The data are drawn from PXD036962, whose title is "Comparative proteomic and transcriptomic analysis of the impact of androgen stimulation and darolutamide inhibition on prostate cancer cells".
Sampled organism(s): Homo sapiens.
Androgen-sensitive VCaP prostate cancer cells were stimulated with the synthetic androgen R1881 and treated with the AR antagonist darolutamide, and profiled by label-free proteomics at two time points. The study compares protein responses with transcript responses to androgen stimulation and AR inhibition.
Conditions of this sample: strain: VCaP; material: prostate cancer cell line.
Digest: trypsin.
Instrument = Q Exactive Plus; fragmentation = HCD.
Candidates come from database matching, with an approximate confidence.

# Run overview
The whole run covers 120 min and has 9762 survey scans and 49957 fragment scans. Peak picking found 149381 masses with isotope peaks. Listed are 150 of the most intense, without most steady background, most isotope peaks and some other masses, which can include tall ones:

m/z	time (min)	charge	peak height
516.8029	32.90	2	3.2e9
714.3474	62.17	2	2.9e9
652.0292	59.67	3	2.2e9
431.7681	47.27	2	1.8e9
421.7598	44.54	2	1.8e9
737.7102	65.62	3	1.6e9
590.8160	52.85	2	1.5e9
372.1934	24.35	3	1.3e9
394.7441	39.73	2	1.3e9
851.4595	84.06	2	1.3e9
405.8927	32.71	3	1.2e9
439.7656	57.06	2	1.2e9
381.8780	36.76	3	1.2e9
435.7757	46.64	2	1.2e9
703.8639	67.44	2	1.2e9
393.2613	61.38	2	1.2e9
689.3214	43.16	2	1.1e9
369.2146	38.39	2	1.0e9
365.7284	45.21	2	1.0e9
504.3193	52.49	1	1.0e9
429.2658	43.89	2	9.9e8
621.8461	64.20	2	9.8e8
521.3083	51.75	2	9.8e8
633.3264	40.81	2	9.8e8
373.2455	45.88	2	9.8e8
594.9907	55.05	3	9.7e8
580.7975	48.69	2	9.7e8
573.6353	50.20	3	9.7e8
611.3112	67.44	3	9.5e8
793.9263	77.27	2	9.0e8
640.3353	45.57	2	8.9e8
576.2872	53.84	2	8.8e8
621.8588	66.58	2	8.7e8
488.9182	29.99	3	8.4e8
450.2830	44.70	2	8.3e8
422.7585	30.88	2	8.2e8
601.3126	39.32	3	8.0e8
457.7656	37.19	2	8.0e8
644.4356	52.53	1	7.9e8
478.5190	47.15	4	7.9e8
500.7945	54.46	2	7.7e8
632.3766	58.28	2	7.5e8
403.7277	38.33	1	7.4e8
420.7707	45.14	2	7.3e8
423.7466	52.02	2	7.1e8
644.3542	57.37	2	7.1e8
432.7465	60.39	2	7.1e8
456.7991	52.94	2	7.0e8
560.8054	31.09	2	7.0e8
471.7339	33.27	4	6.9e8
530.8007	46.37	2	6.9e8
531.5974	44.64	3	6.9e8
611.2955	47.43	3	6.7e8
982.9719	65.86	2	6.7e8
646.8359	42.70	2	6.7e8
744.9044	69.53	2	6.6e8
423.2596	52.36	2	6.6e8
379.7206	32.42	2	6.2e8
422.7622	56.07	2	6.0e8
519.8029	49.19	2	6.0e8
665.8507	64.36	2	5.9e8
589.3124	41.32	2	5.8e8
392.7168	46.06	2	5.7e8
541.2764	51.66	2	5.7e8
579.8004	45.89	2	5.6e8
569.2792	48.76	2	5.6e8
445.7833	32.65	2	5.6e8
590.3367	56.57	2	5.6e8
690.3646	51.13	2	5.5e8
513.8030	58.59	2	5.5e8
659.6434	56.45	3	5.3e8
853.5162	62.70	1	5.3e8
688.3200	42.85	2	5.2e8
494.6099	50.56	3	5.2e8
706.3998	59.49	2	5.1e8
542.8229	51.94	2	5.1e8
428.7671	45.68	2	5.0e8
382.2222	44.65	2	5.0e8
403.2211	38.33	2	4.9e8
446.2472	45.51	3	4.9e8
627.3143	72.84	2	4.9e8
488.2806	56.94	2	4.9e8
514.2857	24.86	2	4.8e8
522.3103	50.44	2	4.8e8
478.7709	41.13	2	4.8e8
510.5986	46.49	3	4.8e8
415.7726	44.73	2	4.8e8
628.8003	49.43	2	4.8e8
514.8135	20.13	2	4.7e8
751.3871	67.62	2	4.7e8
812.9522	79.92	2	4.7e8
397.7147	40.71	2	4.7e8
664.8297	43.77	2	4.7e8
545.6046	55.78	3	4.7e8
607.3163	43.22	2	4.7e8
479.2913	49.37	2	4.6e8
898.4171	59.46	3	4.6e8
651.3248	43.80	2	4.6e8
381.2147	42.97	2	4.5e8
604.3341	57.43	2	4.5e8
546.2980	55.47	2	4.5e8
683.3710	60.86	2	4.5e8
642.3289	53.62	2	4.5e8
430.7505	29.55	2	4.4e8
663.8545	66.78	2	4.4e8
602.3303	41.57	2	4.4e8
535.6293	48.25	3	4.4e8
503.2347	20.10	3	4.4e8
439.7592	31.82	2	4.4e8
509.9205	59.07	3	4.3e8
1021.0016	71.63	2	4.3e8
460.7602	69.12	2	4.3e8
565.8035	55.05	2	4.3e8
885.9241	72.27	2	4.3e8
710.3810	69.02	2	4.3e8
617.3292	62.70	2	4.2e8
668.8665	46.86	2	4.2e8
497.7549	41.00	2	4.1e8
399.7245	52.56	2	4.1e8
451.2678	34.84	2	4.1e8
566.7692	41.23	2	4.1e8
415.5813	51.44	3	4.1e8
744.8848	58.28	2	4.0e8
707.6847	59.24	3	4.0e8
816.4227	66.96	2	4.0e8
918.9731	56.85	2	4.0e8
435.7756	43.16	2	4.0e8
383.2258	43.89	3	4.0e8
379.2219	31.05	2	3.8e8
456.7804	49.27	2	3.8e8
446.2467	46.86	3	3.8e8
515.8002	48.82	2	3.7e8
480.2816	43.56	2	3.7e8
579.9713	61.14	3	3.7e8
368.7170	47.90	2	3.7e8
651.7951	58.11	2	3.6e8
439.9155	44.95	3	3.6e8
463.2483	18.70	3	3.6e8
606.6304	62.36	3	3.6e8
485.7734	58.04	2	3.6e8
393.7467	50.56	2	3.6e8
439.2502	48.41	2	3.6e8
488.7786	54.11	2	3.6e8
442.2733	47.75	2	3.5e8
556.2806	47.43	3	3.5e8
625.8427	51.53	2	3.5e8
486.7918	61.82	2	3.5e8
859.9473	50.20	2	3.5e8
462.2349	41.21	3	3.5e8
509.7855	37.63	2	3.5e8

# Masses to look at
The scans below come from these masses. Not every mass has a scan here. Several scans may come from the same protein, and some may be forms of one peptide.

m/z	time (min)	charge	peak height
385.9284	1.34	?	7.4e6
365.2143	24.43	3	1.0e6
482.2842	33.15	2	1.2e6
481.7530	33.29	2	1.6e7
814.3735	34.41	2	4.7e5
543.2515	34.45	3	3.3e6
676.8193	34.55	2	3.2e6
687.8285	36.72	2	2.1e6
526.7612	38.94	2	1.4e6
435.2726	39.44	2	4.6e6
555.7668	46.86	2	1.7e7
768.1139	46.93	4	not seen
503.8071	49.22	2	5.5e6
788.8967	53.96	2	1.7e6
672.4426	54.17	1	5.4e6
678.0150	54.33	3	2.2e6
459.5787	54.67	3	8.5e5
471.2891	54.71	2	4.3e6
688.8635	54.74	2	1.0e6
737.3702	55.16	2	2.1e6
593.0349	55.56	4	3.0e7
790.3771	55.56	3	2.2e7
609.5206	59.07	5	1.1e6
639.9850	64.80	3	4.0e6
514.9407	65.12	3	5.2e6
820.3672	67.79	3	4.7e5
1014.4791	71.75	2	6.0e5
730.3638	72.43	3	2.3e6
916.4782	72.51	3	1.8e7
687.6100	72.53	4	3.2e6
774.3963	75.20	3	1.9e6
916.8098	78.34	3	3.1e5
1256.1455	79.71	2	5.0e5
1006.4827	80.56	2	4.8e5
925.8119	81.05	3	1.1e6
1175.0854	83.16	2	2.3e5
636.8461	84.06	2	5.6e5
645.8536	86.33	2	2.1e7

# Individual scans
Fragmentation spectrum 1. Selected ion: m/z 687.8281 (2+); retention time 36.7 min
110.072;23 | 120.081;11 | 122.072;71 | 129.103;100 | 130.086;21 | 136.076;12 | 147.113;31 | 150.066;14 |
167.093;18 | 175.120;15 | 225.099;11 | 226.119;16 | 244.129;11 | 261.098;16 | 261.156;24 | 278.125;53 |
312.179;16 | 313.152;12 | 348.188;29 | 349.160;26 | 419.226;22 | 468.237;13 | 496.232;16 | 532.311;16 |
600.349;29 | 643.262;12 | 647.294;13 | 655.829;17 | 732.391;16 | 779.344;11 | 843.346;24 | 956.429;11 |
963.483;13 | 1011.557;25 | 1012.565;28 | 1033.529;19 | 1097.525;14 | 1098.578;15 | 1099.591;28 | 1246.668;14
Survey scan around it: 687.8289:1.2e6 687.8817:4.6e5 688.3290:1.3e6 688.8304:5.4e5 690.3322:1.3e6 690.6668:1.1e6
Shortlist:
1. (+27.99)-HQAFMAELASNK (prob. 85%)
Identified fragments:
129.103 y1-H2O+
147.113 y1+
348.188 y3+
261.156 y2+
843.346 b7+
110.072 H immonium
419.226 y4+
130.086 y1-NH3+
732.391 y7+
532.311 y5+
643.262 b5+
120.081 F immonium
956.429 b8+
244.129 y2-NH3+

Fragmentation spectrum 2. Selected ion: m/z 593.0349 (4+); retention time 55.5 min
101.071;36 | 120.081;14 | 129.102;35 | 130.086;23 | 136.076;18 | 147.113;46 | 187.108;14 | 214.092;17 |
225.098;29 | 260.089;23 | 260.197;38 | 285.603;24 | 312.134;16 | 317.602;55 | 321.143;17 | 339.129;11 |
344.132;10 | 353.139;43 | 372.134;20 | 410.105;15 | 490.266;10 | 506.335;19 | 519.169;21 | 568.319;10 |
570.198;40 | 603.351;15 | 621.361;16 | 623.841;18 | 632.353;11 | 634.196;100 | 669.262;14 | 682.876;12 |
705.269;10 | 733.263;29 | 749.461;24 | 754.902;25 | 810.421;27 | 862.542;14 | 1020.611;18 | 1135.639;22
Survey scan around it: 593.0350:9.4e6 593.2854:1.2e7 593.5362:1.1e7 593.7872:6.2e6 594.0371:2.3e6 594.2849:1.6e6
Shortlist:
1. SHM(+15.99)M(+15.99)DVQGSTQDSAIKDFVLK (prob. 99%)
Identified fragments:
634.196 b5+
317.602 b5++
147.113 y1+
570.198 b5-CH4SO+
260.197 y2+
101.071 Q immonium
129.102 y1-H2O+
225.098 b2+
733.263 b6+
810.421 y15-NH3++
754.902 y14++
749.461 y6+
130.086 y1-NH3+
260.089 b4++
1135.639 y10+
519.169 b4+
372.134 b3+
506.335 y4+
1020.611 y9+
623.841 y11-NH3++
621.361 y5+
410.105 internal M(+15.99)M(+15.99)D
603.351 y5-H2O+
862.542 y7+
120.081 F immonium
682.876 y12++
632.353 y11++
490.266 internal KDFV
705.269 a6+
568.319 y10++

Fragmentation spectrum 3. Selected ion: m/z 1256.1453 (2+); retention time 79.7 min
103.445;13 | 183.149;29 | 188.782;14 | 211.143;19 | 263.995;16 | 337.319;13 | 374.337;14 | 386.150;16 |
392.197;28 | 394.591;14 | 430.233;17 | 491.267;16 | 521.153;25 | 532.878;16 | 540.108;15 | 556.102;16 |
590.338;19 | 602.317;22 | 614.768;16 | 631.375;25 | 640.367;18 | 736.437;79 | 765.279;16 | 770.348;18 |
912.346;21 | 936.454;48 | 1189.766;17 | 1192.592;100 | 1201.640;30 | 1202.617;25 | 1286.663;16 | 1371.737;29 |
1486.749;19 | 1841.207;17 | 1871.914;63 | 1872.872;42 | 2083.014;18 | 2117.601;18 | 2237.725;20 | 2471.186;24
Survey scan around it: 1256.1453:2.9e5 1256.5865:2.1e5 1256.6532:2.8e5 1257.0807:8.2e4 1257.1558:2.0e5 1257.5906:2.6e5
Shortlist:
1. VTTGAPIPC(+57.02)GADAVVQVEDTELIR (prob. 90%)
Identified fragments:
1871.914 y17+
936.454 y17++
1201.640 y10+
1371.737 y12+
631.375 y5+
1486.749 y13+
640.367 b7+
430.233 b5+
386.150 internal PC(+57.02)GA

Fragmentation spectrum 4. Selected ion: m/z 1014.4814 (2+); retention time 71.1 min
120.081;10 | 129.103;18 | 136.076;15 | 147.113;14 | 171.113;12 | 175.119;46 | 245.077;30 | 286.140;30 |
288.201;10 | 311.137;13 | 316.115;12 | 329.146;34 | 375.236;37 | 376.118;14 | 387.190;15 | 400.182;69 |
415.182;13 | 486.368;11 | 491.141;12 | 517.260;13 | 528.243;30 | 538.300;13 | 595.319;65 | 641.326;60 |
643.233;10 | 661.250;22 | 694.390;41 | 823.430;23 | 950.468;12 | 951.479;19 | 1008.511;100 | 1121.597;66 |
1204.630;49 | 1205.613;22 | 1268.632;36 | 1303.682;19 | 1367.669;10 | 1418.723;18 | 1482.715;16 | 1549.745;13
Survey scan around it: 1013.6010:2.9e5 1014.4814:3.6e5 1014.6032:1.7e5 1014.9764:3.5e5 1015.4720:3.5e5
Shortlist:
1. VADEMDVM(+15.99)LGQEVGYSIR (prob. 99%)
Identified fragments:
1008.511 y9+
1121.597 y10+
595.319 y5+
1204.630 y11-CH4SO+
175.119 y1+
694.390 y6+
375.236 y3+
1268.632 y11+
286.140 b3+
245.077 internal DE
823.430 y7+
661.250 b6+
951.479 y8+
1418.723 y13-CH4SO+
1482.715 y13+
136.076 Y immonium
387.190 a4+
376.118 internal DEM
415.182 b4+
538.300 y4+
316.115 internal ADE
171.113 b2+
491.141 internal DEMD
288.201 y2+
643.233 b6-H2O+

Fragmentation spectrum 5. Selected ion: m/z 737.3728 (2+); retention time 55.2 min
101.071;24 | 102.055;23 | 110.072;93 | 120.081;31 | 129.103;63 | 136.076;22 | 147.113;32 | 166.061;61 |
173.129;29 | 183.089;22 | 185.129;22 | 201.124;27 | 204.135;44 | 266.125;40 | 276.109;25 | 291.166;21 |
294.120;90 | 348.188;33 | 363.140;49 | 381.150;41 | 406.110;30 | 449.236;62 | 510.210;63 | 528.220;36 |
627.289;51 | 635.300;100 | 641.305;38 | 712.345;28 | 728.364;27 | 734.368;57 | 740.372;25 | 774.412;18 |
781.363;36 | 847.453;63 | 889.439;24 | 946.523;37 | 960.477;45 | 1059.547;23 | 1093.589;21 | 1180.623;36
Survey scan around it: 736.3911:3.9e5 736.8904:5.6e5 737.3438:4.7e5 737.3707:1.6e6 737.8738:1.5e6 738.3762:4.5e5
Shortlist:
1. (+27.99)-HQSFVLVGETGSGK (prob. 90%)
Identified fragments:
635.300 y7+
110.072 H immonium
294.120 b2+
129.103 y1-H2O+
510.210 b4-H2O+
847.453 y9+
449.236 y5+
166.061 b1+
734.368 y8+
627.289 b5+
363.140 b3-H2O+
204.135 y2+
381.150 b3+
266.125 a2+
946.523 y10+
1180.623 y12+
528.220 b4+
348.188 y4+
147.113 y1+
120.081 F immonium
728.364 precursor-H2O++
276.109 b2-H2O+
740.372 b6+
101.071 Q immonium
102.055 E immonium
291.166 y3+
1093.589 y11+

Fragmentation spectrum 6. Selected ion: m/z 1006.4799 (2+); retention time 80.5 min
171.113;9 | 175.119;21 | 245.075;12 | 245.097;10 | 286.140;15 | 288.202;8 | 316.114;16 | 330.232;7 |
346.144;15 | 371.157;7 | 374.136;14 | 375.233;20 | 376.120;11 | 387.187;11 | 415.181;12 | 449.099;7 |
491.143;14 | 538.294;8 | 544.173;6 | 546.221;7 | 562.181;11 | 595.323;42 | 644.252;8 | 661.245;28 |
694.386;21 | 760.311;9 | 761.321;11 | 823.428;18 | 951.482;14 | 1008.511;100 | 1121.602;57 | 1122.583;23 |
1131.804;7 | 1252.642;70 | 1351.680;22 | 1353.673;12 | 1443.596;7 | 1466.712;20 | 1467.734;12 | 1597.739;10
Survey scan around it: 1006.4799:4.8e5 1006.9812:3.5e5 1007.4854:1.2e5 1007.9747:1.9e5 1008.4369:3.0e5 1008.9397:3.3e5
Relative to scan 4, the neutral mass is about 16.00 Da lighter. Shared peaks include scan 4's y3+, y4+, y5+, y6+, y7+, y8+, y9+ and y10+. Moved by the same mass: scan 4's y11+ to 1252.642, y13+ to 1466.712.
Shortlist:
1. VADEMDVMLGQEVGYSIR (prob. 99%)
Identified fragments:
1008.511 y9+
1252.642 y11+
1121.602 y10+
595.323 y5+
661.245 b6+
1351.680 y12+
694.386 y6+
175.119 y1+
1466.712 y13+
375.233 y3+
823.428 y7+
316.114 internal ADE
286.140 b3+
346.144 internal MDV
951.482 y8+
491.143 internal DEMD
245.075 internal DE
415.181 b4+
387.187 a4+
171.113 b2+
760.311 b7+
288.202 y2+
538.294 y4+
546.221 b5+

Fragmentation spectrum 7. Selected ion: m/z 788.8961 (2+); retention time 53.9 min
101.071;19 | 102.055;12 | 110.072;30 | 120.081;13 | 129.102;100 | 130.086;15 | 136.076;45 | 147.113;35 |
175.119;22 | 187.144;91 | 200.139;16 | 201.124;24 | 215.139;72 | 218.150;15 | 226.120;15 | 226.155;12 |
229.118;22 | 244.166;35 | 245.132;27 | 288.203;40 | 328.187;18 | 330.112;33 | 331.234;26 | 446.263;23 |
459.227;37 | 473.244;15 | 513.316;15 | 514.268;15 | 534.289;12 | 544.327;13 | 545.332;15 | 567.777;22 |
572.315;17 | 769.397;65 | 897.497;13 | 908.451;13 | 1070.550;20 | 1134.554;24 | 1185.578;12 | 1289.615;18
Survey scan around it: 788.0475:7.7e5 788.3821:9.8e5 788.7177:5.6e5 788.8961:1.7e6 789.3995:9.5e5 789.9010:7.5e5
Shortlist:
1. TLIDPENM(+15.99)LATTNK (prob. 90%)
Identified fragments:
129.102 y1-H2O+
187.144 a2+
215.139 b2+
147.113 y1+
1134.554 y10+
567.777 y10++
1070.550 y10-CH4SO+
130.086 y1-NH3+
908.451 y8+
102.055 E immonium
534.289 y5+
1185.578 y11-CH4SO+

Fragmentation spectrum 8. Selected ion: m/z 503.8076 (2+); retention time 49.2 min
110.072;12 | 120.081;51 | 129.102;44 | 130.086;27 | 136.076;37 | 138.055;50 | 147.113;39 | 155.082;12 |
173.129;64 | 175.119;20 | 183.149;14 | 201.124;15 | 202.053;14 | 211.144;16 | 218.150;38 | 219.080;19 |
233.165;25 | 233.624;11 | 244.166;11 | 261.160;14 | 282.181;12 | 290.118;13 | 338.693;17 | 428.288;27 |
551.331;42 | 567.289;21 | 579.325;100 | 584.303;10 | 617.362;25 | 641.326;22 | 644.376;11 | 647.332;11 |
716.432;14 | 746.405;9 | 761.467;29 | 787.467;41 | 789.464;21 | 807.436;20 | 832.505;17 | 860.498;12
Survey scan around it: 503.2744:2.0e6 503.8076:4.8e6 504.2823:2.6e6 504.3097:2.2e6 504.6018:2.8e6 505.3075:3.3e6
Shortlist:
1. (+27.99)-RSPPIPLAK (prob. 45%)
2. RS(+27.99)PPIPLAK (prob. 30%)
The site of the modification is ambiguous.
Identified fragments for the leading candidate:
579.325 b5+
129.102 y1-H2O+
551.331 a5+
147.113 y1+
218.150 y2+
761.467 a7+
428.288 y4+
130.086 y1-NH3+
789.464 b7+
338.693 b6++
832.505 a8+
201.124 y2-NH3+
282.181 internal PLA
860.498 b8+
233.624 b4++

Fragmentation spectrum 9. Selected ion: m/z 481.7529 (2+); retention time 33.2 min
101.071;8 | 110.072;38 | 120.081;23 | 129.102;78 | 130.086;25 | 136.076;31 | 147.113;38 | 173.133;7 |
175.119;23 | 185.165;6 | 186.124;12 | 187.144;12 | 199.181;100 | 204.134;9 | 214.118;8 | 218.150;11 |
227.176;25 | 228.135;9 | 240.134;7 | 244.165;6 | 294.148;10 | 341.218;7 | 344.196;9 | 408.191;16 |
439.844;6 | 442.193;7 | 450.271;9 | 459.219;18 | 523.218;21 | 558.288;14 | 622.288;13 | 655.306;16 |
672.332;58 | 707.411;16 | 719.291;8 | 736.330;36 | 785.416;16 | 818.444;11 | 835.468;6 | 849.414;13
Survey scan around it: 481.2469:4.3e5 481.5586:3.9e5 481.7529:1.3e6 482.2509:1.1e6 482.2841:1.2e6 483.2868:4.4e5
Shortlist:
1. ILNVDNM(+15.99)K (prob. 99%)
Identified fragments:
199.181 a2+
129.102 y1-H2O+
672.332 y6-CH4SO+
147.113 y1+
736.330 y6+
130.086 y1-NH3+
227.176 b2+
523.218 y4+
459.219 y4-CH4SO+
785.416 y7-CH4SO+
408.191 y3+
558.288 y5-CH4SO+
849.414 y7+
622.288 y5+
294.148 y2+
341.218 b3+

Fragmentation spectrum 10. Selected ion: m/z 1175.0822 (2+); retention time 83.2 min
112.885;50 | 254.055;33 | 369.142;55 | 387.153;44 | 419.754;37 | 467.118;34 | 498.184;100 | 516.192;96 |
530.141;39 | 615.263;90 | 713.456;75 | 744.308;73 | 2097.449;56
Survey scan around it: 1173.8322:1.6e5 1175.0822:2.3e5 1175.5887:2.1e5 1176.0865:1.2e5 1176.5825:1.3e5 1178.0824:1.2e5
Shortlist:
1. (+27.99)-QETEVELYNEFPEPIKLDK (prob. 40%)
Identified fragments:
498.184 b4-H2O+
516.192 b4+
615.263 b5+
713.456 y6+
744.308 b6+
369.142 b3-H2O+
387.153 b3+

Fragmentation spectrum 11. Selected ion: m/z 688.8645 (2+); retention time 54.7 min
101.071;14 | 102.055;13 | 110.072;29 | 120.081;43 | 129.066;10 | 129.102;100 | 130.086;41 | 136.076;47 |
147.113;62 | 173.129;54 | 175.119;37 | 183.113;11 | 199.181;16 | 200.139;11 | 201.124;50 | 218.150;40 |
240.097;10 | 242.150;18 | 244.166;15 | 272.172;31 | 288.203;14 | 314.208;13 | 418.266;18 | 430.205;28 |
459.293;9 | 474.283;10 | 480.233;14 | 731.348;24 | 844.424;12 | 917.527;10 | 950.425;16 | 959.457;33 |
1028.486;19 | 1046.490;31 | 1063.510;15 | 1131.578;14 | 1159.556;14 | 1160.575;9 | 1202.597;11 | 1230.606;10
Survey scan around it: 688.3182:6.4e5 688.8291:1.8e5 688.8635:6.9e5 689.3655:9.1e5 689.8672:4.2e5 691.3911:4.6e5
Shortlist:
1. TRGDGPFLDSLAK (prob. 99%)
Identified fragments:
129.102 y1-H2O+
147.113 y1+
201.124 y2-NH3+
120.081 F immonium
130.086 y1-NH3+
218.150 y2+
959.457 b9+
1046.490 b10+
430.205 b4+
731.348 b7+
1028.486 b10-H2O+
418.266 y4+
480.233 b9++
314.208 y3-NH3+
844.424 b8+
200.139 y2-H2O+
1230.606 b12+

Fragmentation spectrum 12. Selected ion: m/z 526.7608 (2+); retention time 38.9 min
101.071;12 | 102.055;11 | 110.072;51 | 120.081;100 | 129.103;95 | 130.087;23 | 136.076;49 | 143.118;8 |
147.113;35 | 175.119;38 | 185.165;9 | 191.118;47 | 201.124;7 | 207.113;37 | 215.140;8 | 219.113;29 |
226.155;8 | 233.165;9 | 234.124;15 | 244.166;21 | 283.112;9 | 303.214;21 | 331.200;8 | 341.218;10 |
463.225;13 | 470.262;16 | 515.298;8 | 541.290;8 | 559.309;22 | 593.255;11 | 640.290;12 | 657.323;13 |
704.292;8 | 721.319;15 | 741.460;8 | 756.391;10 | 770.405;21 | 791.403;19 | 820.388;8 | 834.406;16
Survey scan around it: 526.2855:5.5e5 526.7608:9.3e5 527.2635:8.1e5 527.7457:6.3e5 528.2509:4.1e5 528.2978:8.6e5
Shortlist:
1. AFLQM(+15.99)DSPK (prob. 99%)
Identified fragments:
120.081 F immonium
129.103 y1-H2O+
191.118 a2+
147.113 y1+
219.113 b2+
130.087 y1-NH3+
770.405 y7-CH4SO+
244.166 y2+
834.406 y7+
721.319 y6+
657.323 y6-CH4SO+
101.071 Q immonium
593.255 y5+
331.200 y3+
704.292 y6-NH3+
226.155 y2-H2O+

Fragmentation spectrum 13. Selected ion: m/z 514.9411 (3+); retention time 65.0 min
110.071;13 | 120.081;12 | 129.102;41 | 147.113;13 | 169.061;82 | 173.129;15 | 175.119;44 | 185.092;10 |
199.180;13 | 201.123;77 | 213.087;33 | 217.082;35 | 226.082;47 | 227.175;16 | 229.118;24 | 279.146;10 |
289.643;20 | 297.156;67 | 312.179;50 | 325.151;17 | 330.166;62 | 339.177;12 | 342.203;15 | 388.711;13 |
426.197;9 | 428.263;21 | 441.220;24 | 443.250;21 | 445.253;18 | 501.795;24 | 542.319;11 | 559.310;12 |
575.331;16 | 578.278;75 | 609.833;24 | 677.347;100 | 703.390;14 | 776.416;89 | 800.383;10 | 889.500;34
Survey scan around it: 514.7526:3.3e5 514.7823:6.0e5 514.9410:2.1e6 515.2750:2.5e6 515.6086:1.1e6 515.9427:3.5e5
Shortlist:
1. AN(-17.03)GVTDLLVVHEHR (prob. 75%)
Identified fragments:
677.347 y5+
776.416 y6+
169.061 b2+
201.123 internal VT
578.278 y4+
297.156 a4+
330.166 internal TDL
312.179 y2+
226.082 b3+
175.119 y1+
217.082 internal TD
889.500 y7+
441.220 y3+
229.118 internal DL
501.795 y8++
609.833 y10++
443.250 internal TDLL
289.643 y4++
445.253 y7++
325.151 b4+
227.175 internal LL
342.203 internal DLL
173.129 internal VT-CO
199.180 internal LL-CO
110.071 H immonium
388.711 y6++
559.310 y9++
339.177 y5++
426.197 b5+

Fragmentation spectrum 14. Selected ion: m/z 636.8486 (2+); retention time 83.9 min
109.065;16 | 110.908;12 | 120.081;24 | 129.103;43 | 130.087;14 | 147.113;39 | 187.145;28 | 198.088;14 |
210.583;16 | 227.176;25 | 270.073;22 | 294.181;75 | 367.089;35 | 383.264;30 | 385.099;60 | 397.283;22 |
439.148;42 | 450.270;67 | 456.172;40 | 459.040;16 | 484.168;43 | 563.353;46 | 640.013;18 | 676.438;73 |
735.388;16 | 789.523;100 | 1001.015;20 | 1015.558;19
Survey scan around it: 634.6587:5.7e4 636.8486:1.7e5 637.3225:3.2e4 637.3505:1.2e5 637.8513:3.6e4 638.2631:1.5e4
Shortlist:
1. D(-18.01)GDDVIIIGVFK (prob. 40%)
2. DGD(-18.01)DVIIIGVFK (prob. 40%)
3. DGDD(-18.01)VIIIGVFK (prob. 5%)
The site of the modification is ambiguous.
Identified fragments for the leading candidate:
789.523 y7+
294.181 y2+
676.438 y6+
450.270 y4+
385.099 b4+
563.353 y5+
484.168 b5+
129.103 y1-H2O+
456.172 a5+
147.113 y1+
367.089 b4-H2O+
383.264 internal IIGV
227.176 internal II
120.081 F immonium
397.283 internal IIIG
270.073 b3+
130.087 y1-NH3+

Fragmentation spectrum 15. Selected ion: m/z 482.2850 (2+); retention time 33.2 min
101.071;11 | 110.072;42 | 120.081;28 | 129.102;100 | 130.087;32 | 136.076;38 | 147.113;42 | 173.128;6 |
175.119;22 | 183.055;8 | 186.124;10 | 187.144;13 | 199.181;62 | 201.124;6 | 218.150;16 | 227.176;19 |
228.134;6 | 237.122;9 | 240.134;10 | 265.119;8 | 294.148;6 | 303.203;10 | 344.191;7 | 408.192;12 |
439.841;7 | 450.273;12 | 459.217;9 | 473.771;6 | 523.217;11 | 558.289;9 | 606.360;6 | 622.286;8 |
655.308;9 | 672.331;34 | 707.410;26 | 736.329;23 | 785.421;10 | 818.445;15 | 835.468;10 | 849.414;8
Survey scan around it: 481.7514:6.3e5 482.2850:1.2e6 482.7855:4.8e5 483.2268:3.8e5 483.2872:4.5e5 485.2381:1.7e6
Shortlist:
1. KQTGVFGVK (prob. 99%)
Identified fragments:
129.102 y1-H2O+
147.113 y1+
130.087 y1-NH3+
120.081 F immonium
707.410 y7+
818.445 y8-NH3+
450.273 y4+
101.071 Q immonium
835.468 y8+
240.134 b2-NH3+
303.203 y3+
606.360 y6+
473.771 precursor-NH3++
Probable second peptide in the scan: ILNVDNM(+15.99)K [z=2] - b2+ 227.176, y2+ 294.148, y3+ 408.192, y4+ 523.217, y5+ 622.286, y6+ 736.329, y7+ 849.414

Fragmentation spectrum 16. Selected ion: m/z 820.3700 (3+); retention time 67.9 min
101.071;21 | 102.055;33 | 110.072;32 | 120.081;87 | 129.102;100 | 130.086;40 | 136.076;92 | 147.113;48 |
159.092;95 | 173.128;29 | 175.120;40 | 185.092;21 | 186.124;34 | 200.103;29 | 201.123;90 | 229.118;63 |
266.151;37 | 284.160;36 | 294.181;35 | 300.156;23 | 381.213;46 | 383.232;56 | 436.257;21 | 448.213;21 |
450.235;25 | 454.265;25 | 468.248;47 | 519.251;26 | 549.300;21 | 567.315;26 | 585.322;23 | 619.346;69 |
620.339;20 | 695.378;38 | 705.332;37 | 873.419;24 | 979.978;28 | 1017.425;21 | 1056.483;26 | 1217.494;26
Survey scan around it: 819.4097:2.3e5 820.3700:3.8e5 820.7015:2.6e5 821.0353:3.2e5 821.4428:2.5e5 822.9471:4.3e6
Shortlist:
1. GSEHLNSYEAEWDM(+15.99)VNTVSFK (prob. 90%)
Identified fragments:
129.102 y1-H2O+
159.092 W immonium
136.076 Y immonium
120.081 F immonium
147.113 y1+
381.213 y3+
130.086 y1-NH3+
695.378 y6+
294.181 y2+
102.055 E immonium
110.072 H immonium
1217.494 b11+
1017.425 b9+

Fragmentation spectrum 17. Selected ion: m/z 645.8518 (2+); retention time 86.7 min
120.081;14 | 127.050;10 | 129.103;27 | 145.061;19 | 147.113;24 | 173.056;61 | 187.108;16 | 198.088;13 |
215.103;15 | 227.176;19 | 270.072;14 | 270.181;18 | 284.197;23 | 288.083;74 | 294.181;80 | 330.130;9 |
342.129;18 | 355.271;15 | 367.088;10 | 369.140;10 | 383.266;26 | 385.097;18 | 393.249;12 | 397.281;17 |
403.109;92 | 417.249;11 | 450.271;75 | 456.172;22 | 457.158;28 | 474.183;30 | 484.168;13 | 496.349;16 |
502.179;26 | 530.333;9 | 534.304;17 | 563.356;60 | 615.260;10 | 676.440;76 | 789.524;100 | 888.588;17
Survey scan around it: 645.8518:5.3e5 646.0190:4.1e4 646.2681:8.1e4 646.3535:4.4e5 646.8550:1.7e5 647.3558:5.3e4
Shortlist:
1. DGDDVIIIGVFK (prob. 99%)
Identified fragments:
789.524 y7+
403.109 b4+
294.181 y2+
676.440 y6+
450.271 y4+
288.083 b3+
173.056 b2+
563.356 y5+
474.183 a5+
129.103 y1-H2O+
502.179 b5+
383.266 internal IIGV
147.113 y1+
284.197 internal IIG
227.176 internal II
145.061 a2+
270.181 internal IGV
385.097 b4-H2O+
888.588 y8+
397.281 internal IIIG
187.108 internal DV-CO
215.103 internal DV
270.072 b3-H2O+
120.081 F immonium
484.168 b5-H2O+
393.249 y3+
417.249 internal IGVF
615.260 b6+
330.130 internal DDV

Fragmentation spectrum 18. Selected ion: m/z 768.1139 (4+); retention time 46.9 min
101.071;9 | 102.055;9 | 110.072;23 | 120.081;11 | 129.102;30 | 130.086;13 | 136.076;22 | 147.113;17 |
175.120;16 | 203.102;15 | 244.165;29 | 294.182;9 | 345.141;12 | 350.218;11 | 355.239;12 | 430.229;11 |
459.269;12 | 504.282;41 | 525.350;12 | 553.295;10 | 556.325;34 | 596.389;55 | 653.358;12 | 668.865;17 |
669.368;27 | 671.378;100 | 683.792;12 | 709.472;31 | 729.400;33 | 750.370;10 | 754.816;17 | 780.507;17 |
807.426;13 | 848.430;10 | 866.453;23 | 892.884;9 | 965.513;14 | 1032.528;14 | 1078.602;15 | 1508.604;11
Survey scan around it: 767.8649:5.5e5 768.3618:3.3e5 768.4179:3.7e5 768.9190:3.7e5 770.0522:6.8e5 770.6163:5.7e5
Shortlist:
1. RLAALALASSENSSSTPEEC(+57.02)EEM(+15.99)SEKPK with an M+2 precursor (prob. 85%)
Identified fragments:
596.389 b6+
709.472 b7+
129.102 y1-H2O+
244.165 y2+
780.507 b8+
147.113 y1+
754.816 y12++
130.086 y1-NH3+
355.239 b7++
525.350 b5+
102.055 E immonium

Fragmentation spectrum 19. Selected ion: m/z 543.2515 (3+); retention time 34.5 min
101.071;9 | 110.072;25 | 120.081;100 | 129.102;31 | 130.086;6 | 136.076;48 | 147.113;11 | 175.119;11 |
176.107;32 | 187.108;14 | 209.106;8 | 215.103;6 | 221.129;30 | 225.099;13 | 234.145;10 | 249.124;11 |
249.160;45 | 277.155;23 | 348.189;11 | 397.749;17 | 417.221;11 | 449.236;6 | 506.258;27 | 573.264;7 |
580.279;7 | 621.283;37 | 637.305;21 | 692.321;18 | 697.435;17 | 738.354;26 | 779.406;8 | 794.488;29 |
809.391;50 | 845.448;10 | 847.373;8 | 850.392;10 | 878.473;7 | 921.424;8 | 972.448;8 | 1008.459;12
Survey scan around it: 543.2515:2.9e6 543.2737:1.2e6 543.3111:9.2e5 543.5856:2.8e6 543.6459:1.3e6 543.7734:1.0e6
Shortlist:
1. FTFSHSASAAN(+0.98)GTNSK (prob. 99%)
Identified fragments:
120.081 F immonium
621.283 y6+
129.102 y1-H2O+
221.129 a2+
506.258 y5+
110.072 H immonium
692.321 y7+
225.099 internal SH
1008.459 y11+
249.124 b2+
147.113 y1+
348.189 y3+
234.145 y2+
850.392 y9+
847.373 b8-H2O+
921.424 y10+
573.264 y12++
130.086 y1-NH3+
449.236 y4+

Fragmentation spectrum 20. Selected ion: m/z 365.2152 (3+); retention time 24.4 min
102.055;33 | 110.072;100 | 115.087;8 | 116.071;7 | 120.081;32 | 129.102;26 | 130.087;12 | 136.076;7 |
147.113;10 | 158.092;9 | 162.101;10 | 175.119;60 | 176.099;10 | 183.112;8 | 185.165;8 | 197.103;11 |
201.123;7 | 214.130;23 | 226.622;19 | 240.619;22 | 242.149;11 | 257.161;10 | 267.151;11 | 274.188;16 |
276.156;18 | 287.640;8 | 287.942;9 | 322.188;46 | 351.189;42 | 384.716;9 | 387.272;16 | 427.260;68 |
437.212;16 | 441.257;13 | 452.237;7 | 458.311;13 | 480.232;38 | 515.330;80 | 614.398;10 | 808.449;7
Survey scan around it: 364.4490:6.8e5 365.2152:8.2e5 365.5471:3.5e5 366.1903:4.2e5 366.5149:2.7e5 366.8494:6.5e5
Shortlist:
1. GRHEVGALVR (prob. 99%)
Identified fragments:
110.072 H immonium
515.330 y5+
175.119 y1+
351.189 b3+
480.232 b4+
102.055 E immonium
214.130 b2+
240.619 b4++
387.272 y3+
274.188 y2+
458.311 y4+
197.103 b2-NH3+
242.149 internal GAL
257.161 y2-NH3+
176.099 b3++
614.398 y6+
158.092 y1-NH3+
452.237 a4+

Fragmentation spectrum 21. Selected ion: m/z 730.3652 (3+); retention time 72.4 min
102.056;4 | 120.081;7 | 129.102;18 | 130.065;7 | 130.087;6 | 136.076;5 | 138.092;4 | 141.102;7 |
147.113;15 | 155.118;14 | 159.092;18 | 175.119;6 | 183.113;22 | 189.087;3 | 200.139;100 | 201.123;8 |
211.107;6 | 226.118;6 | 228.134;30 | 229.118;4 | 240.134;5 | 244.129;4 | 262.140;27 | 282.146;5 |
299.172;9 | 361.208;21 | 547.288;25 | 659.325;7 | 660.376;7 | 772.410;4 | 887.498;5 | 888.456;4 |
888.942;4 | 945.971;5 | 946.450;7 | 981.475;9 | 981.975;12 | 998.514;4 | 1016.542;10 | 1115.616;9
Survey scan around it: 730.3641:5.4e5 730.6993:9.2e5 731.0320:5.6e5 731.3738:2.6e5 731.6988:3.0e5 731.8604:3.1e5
Shortlist:
1. NLADDSSENKVENLLWVDK (prob. 99%)
Identified fragments:
200.139 a2+
228.134 b2+
262.140 y2+
547.288 y4+
361.208 y3+
159.092 W immonium
129.102 y1-H2O+
147.113 y1+
981.975 y17++ isotope
1016.542 y8+
981.475 y17++
299.172 b3+
1115.616 y9+
201.123 internal VE-CO
660.376 y5+
211.107 b2-NH3+
130.087 y1-NH3+
887.498 y7+
945.971 y16++
282.146 b3-NH3+
888.456 y15++
102.056 E immonium
229.118 internal VE
244.129 y2-H2O+

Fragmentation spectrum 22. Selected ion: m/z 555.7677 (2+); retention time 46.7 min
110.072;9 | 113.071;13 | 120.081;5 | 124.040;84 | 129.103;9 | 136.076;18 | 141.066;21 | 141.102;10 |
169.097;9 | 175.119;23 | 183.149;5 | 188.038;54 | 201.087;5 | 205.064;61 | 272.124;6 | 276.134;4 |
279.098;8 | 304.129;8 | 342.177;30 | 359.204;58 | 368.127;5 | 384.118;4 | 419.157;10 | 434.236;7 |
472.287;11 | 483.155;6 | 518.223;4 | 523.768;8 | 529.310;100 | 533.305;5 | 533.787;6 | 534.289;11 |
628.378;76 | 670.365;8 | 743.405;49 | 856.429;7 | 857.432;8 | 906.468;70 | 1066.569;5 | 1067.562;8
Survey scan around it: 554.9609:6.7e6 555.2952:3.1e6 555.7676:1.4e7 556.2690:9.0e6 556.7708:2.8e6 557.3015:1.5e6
Shortlist:
1. GM(+15.99)YDVGLPSR (prob. 99%)
Identified fragments:
529.310 y5+
628.378 y6+
906.468 y8+
205.064 b2+
359.204 y3+
743.405 y7+
342.177 y3-NH3+
175.119 y1+
141.066 b2-CH4SO+
136.076 Y immonium
472.287 y4+
419.157 b4-CH4SO+
523.768 precursor-CH4SO++
279.098 internal YD
304.129 b3-CH4SO+
483.155 b4+
272.124 internal DVG
368.127 b3+
518.223 b5-CH4SO+
Probable second peptide in the scan: IPAEANPLADHVSATR [z=3] - y4+ 434.236, y5+ 533.305, y6+ 670.365, y8+ 856.429, y10+ 1066.569

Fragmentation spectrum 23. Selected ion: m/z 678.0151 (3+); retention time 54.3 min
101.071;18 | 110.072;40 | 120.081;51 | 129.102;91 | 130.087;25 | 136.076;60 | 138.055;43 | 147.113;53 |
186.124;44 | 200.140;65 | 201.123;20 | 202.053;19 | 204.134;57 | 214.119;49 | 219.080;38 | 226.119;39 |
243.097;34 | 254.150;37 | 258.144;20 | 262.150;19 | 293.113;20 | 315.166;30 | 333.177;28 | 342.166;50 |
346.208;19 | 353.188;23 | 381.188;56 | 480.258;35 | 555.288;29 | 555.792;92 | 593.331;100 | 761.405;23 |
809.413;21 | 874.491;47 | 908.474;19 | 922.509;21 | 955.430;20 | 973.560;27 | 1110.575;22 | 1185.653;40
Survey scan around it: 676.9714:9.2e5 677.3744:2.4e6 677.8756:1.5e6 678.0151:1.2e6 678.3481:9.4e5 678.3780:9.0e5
Shortlist:
1. (+27.99)-DVVNVYEPQLQHHVAQK (prob. 35%)
Identified fragments:
593.331 y10++
129.102 y1-H2O+
136.076 Y immonium
147.113 y1+
342.166 b3+
110.072 H immonium
1185.653 y10+
243.097 b2+
130.087 y1-NH3+
258.144 y2-NH3+
346.208 y3+
101.071 Q immonium

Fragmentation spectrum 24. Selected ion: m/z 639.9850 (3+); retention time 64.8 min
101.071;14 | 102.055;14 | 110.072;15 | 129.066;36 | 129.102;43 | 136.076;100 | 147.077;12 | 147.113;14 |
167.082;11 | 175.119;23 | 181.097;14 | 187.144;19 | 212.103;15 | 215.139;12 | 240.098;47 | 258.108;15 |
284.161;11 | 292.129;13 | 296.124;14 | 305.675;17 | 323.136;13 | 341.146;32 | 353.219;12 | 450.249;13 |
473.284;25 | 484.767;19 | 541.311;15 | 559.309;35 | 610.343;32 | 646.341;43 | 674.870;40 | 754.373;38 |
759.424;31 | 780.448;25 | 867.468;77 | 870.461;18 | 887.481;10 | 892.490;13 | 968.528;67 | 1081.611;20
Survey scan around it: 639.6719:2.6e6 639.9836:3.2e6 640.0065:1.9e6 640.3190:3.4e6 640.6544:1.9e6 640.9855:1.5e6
Shortlist: unknown
Seems to contain ions of: GGDKPALDLYQLSPSEVK [z=3] - y1+ 147.113, y5+ 559.309, y6+ 646.341, b8+ 754.373, y7+ 759.424, y8+ 887.481

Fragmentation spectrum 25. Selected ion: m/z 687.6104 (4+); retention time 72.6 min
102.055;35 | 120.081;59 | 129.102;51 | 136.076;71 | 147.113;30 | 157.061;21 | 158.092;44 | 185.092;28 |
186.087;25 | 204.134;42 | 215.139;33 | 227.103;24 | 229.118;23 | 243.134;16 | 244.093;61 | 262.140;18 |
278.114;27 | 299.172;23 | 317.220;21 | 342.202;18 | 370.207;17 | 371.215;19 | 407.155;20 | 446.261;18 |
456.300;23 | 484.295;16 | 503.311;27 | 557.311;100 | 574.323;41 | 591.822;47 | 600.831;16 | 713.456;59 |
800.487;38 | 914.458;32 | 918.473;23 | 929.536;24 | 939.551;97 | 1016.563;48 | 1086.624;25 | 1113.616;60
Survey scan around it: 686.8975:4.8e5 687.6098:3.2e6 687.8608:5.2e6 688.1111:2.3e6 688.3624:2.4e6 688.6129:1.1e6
Shortlist:
1. NALKQETEVELYNEFPEPIKLDK (prob. 90%)
Identified fragments:
939.551 y8+
136.076 Y immonium
713.456 y6+
120.081 F immonium
129.102 y1-H2O+
158.092 a2+
102.055 E immonium
914.458 b8+
147.113 y1+
186.087 b2+
1086.624 y9+
299.172 b3+
407.155 internal YNE
262.140 y2+
342.202 internal VEL

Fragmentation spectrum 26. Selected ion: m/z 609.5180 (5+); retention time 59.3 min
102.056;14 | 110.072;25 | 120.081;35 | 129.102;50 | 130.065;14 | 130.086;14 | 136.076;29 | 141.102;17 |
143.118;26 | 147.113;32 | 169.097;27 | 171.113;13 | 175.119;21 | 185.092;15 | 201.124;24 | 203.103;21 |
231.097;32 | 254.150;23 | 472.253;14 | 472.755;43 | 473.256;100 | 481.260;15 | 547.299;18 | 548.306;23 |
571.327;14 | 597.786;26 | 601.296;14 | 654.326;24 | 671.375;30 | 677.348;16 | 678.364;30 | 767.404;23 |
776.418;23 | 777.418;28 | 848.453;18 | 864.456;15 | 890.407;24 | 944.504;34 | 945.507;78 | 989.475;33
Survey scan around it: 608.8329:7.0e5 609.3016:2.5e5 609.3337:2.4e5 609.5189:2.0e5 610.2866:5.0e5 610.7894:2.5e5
Shortlist:
1. VKEVHDELEDLPSPPPPLSPPPTTSPHK with an M+3 precursor (prob. 90%)
Identified fragments:
473.256 y9-H2O++ 2nd isotope
129.102 y1-H2O+
472.755 y9-H2O++ isotope
147.113 y1+
678.364 y13++
597.786 b10++
110.072 H immonium
654.326 b11++
767.404 y7+
481.260 y9++
864.456 y8+
102.056 E immonium
130.086 y1-NH3+
472.253 y9-H2O++

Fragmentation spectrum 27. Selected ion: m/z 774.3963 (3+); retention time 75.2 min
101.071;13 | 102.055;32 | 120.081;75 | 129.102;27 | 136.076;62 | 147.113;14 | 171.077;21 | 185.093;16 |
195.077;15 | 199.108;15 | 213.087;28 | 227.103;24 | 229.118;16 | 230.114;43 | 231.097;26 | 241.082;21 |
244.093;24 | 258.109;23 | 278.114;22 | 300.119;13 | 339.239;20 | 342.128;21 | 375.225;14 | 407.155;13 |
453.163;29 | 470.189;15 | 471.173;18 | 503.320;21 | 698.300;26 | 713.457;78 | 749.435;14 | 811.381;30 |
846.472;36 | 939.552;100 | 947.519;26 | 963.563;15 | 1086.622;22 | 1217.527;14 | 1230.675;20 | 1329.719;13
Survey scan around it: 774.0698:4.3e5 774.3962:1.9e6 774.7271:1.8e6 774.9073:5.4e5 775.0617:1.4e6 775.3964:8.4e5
Against scan 25, the neutral mass is about 426.25 Da lighter. Recurring here: scan 25's y1+, y6+, y8+ and y9+.
Shortlist:
1. QETEVELYNEFPEPIKLDK (prob. 90%)
Identified fragments:
939.552 y8+
713.457 y6+
120.081 F immonium
136.076 Y immonium
230.114 a2+
102.055 E immonium
811.381 b7-H2O+
213.087 internal ET-H2O
129.102 y1-H2O+
231.097 internal ET
698.300 b6-H2O+
244.093 internal NE
227.103 internal PE
258.109 b2+
278.114 internal YN
1086.622 y9+
241.082 b2-NH3+
342.128 b3-NH3+
503.320 y4+
339.239 internal PIK
471.173 b4-NH3+
229.118 internal EV
470.189 b4-H2O+
199.108 internal PE-CO
375.225 y3+
147.113 y1+
1217.527 b10-H2O+
407.155 internal YNE
101.071 a1+

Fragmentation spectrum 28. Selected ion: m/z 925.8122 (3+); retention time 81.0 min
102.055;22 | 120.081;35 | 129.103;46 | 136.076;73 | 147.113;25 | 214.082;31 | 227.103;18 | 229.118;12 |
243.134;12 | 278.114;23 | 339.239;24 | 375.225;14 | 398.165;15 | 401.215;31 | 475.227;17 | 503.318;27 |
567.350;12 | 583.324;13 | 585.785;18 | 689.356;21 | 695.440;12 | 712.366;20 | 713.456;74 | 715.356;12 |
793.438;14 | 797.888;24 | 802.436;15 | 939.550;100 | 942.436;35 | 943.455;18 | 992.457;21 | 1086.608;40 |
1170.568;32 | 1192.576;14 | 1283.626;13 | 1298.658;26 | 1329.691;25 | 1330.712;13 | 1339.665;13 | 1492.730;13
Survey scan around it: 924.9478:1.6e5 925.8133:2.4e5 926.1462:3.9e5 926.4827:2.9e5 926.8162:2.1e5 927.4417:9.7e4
Compared with scan 25, the neutral mass is about 28.00 Da heavier. Shared peaks include scan 25's y1+, y6+, y8+ and y9+.
Shortlist:
1. (+27.99)-NALKQETEVELYNEFPEPIKLDK (prob. 80%)
Identified fragments:
939.550 y8+
713.456 y6+
136.076 Y immonium
129.103 y1-H2O+
1086.608 y9+
120.081 F immonium
942.436 b8+
1170.568 b10+
214.082 b2+
503.318 y4+
1329.691 y11+
147.113 y1+
339.239 internal PIK
278.114 internal YN
102.055 E immonium
712.366 b6+
227.103 internal PE
585.785 b10++
375.225 y3+
1192.576 b20-NH3++
583.324 b5+
1283.626 b11+
567.350 internal PIKLD
695.440 y6-H2O+
229.118 internal EV
715.356 b12-NH3++
243.134 internal EL

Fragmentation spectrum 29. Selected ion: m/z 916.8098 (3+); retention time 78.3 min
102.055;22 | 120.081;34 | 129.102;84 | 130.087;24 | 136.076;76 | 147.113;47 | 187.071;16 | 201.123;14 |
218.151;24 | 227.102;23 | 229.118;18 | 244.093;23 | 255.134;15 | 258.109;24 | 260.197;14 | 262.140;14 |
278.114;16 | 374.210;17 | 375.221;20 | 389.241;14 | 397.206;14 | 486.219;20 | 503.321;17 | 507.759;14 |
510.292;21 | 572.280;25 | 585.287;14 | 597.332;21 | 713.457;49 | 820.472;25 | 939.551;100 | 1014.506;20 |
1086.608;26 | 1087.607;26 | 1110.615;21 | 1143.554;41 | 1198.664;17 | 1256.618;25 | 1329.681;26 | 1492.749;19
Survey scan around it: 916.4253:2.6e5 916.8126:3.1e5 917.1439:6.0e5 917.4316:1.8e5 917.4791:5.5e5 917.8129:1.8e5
Against scan 25, the neutral mass is about 1.00 Da heavier. Shared peaks include scan 25's y1+, y2+, y6+, y8+ and y9+.
Shortlist:
1. N(+0.98)ALKQETEVELYNEFPEPIKLDK (prob. 95%)
Identified fragments:
939.551 y8+
129.102 y1-H2O+
136.076 Y immonium
713.457 y6+
147.113 y1+
1143.554 b10+
120.081 F immonium
1329.681 y11+
1087.607 y9+ isotope
1086.608 y9+
1256.618 b11+
572.280 b10++
130.087 y1-NH3+
258.109 internal QE
227.102 internal PE
244.093 internal NE
102.055 E immonium
375.221 y3+
1014.506 b9+
1492.749 y12+
229.118 internal EV
503.321 y4+
187.071 b2+
278.114 internal YN
507.759 b9++
262.140 y2+
201.123 internal EV-CO

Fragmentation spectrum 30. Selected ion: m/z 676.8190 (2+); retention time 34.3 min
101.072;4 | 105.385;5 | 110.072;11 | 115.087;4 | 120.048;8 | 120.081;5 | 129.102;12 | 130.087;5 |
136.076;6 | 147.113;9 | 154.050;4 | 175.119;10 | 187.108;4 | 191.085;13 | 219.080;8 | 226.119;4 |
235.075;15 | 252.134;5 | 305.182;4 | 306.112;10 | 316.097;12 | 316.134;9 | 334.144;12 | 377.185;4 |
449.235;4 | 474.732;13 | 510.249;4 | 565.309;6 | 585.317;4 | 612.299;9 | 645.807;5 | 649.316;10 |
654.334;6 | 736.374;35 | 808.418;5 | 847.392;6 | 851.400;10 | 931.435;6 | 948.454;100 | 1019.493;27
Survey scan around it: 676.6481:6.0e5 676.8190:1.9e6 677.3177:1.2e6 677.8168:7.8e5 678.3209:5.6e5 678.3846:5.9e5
Shortlist:
1. VSM(+15.99)APDGNGGLYR (prob. 99%)
Identified fragments:
948.454 y9+
736.374 y7+
1019.493 y10+
235.075 internal SM(+15.99)
474.732 y9++
191.085 internal M(+15.99)A-CO
334.144 b3+
306.112 internal SM(+15.99)A
175.119 y1+
851.400 y8+
316.134 b3-H2O+
219.080 internal M(+15.99)A
136.076 Y immonium
931.435 y9-NH3+
565.309 y5+
510.249 y10++
187.108 b2+

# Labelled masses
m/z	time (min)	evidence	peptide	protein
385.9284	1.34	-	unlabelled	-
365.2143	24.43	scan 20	GRHEVGALVR	IMP4
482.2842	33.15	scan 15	KQTGVFGVK	ABR (or a close relative)
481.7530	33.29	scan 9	ILNVDNM(+15.99)K	TBC1D15
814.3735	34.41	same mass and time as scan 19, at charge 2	FTFSHSASAAN(+0.98)GTNSK	PPP4R3B
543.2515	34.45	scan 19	FTFSHSASAAN(+0.98)GTNSK	PPP4R3B
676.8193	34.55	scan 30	VSM(+15.99)APDGNGGLYR	UAP1
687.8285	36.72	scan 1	(+27.99)-HQAFMAELASNK	SPTBN1
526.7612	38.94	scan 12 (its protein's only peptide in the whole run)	AFLQM(+15.99)DSPK	SGK3 (rests on one peptide)
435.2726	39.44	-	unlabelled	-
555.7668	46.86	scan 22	GM(+15.99)YDVGLPSR	UAP1
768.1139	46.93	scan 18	RLAALALASSENSSSTPEEC(+57.02)EEM(+15.99)SEKPK with an M+2 precursor	NOP56
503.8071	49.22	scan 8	(+27.99)-RSPPIPLAK (only a guess)	PDIA4, if the peptide is right
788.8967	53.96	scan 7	TLIDPENM(+15.99)LATTNK	PPP4R3B
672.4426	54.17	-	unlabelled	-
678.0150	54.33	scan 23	(+27.99)-DVVNVYEPQLQHHVAQK (only a guess)	UAP1, if the peptide is right
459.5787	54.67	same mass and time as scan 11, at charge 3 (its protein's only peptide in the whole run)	TRGDGPFLDSLAK	ARPIN (rests on one peptide)
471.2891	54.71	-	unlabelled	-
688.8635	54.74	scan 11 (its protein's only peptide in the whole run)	TRGDGPFLDSLAK	ARPIN (rests on one peptide)
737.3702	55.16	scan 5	(+27.99)-HQSFVLVGETGSGK	DHX15
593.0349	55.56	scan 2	SHM(+15.99)M(+15.99)DVQGSTQDSAIKDFVLK	PDIA4
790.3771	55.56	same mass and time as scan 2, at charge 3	SHM(+15.99)M(+15.99)DVQGSTQDSAIKDFVLK	PDIA4
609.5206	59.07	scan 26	VKEVHDELEDLPSPPPPLSPPPTTSPHK with an M+3 precursor	GPHN
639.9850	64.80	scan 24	unlabelled	-
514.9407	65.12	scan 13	AN(-17.03)GVTDLLVVHEHR (uncertain)	IMP4, if the peptide is right
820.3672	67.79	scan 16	GSEHLNSYEAEWDM(+15.99)VNTVSFK	TBC1D15
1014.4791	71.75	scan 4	VADEMDVM(+15.99)LGQEVGYSIR	DHX15
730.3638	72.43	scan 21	NLADDSSENKVENLLWVDK	RFC1
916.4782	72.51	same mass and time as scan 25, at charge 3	NALKQETEVELYNEFPEPIKLDK	RAB7A
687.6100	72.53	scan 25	NALKQETEVELYNEFPEPIKLDK	RAB7A
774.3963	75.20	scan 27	QETEVELYNEFPEPIKLDK	RAB7A
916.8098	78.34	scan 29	N(+0.98)ALKQETEVELYNEFPEPIKLDK	RAB7A
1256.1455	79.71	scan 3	VTTGAPIPC(+57.02)GADAVVQVEDTELIR	GPHN
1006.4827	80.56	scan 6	VADEMDVMLGQEVGYSIR	DHX15
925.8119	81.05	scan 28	(+27.99)-NALKQETEVELYNEFPEPIKLDK (uncertain)	RAB7A, if the peptide is right
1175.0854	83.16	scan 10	(+27.99)-QETEVELYNEFPEPIKLDK (only a guess)	RAB7A, if the peptide is right
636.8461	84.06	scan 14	D(-18.01)GDDVIIIGVFK (site uncertain)	PDIA4
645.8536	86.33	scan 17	DGDDVIIIGVFK	PDIA4

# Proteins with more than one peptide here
- Scans 2, 14 and 17: 2 peptides of Protein disulfide-isomerase A4 (PDIA4, P13667). These scans cover residues 302-313 and 371-391 of its 645 residues. Scan 8 may belong here too.
- Scans 3 and 26: 2 peptides of Gephyrin (GPHN, Q9NQX3). These scans cover residues 176-203 and 411-434 of its 736 residues.
- Scans 4, 5 and 6: 2 peptides of ATP-dependent RNA helicase DHX15 (DHX15, O43143). These scans cover residues 153-166 and 205-222 of its 795 residues.
- Scans 7 and 19: 2 peptides of Serine/threonine-protein phosphatase 4 regulatory subunit 3B (PPP4R3B, Q5MIZ7). These scans cover residues 443-456 and 774-789 of its 849 residues.
- Scans 9 and 16: 2 peptides of TBC1 domain family member 15 (TBC1D15, Q8TC07). These scans cover residues 87-107 and 332-339 of its 691 residues.
- Scans 22 and 30: 2 peptides of UDP-N-acetylhexosamine pyrophosphorylase (UAP1, Q16222). These scans cover residues 123-132 and 216-228 of its 522 residues. Scan 23 may belong here too.
- Scans 25, 27 and 29: 2 peptides of Ras-related protein Rab-7a (RAB7A, P51149). These scans cover residues 172-194 of its 207 residues. Scans 10 and 28 may belong here too.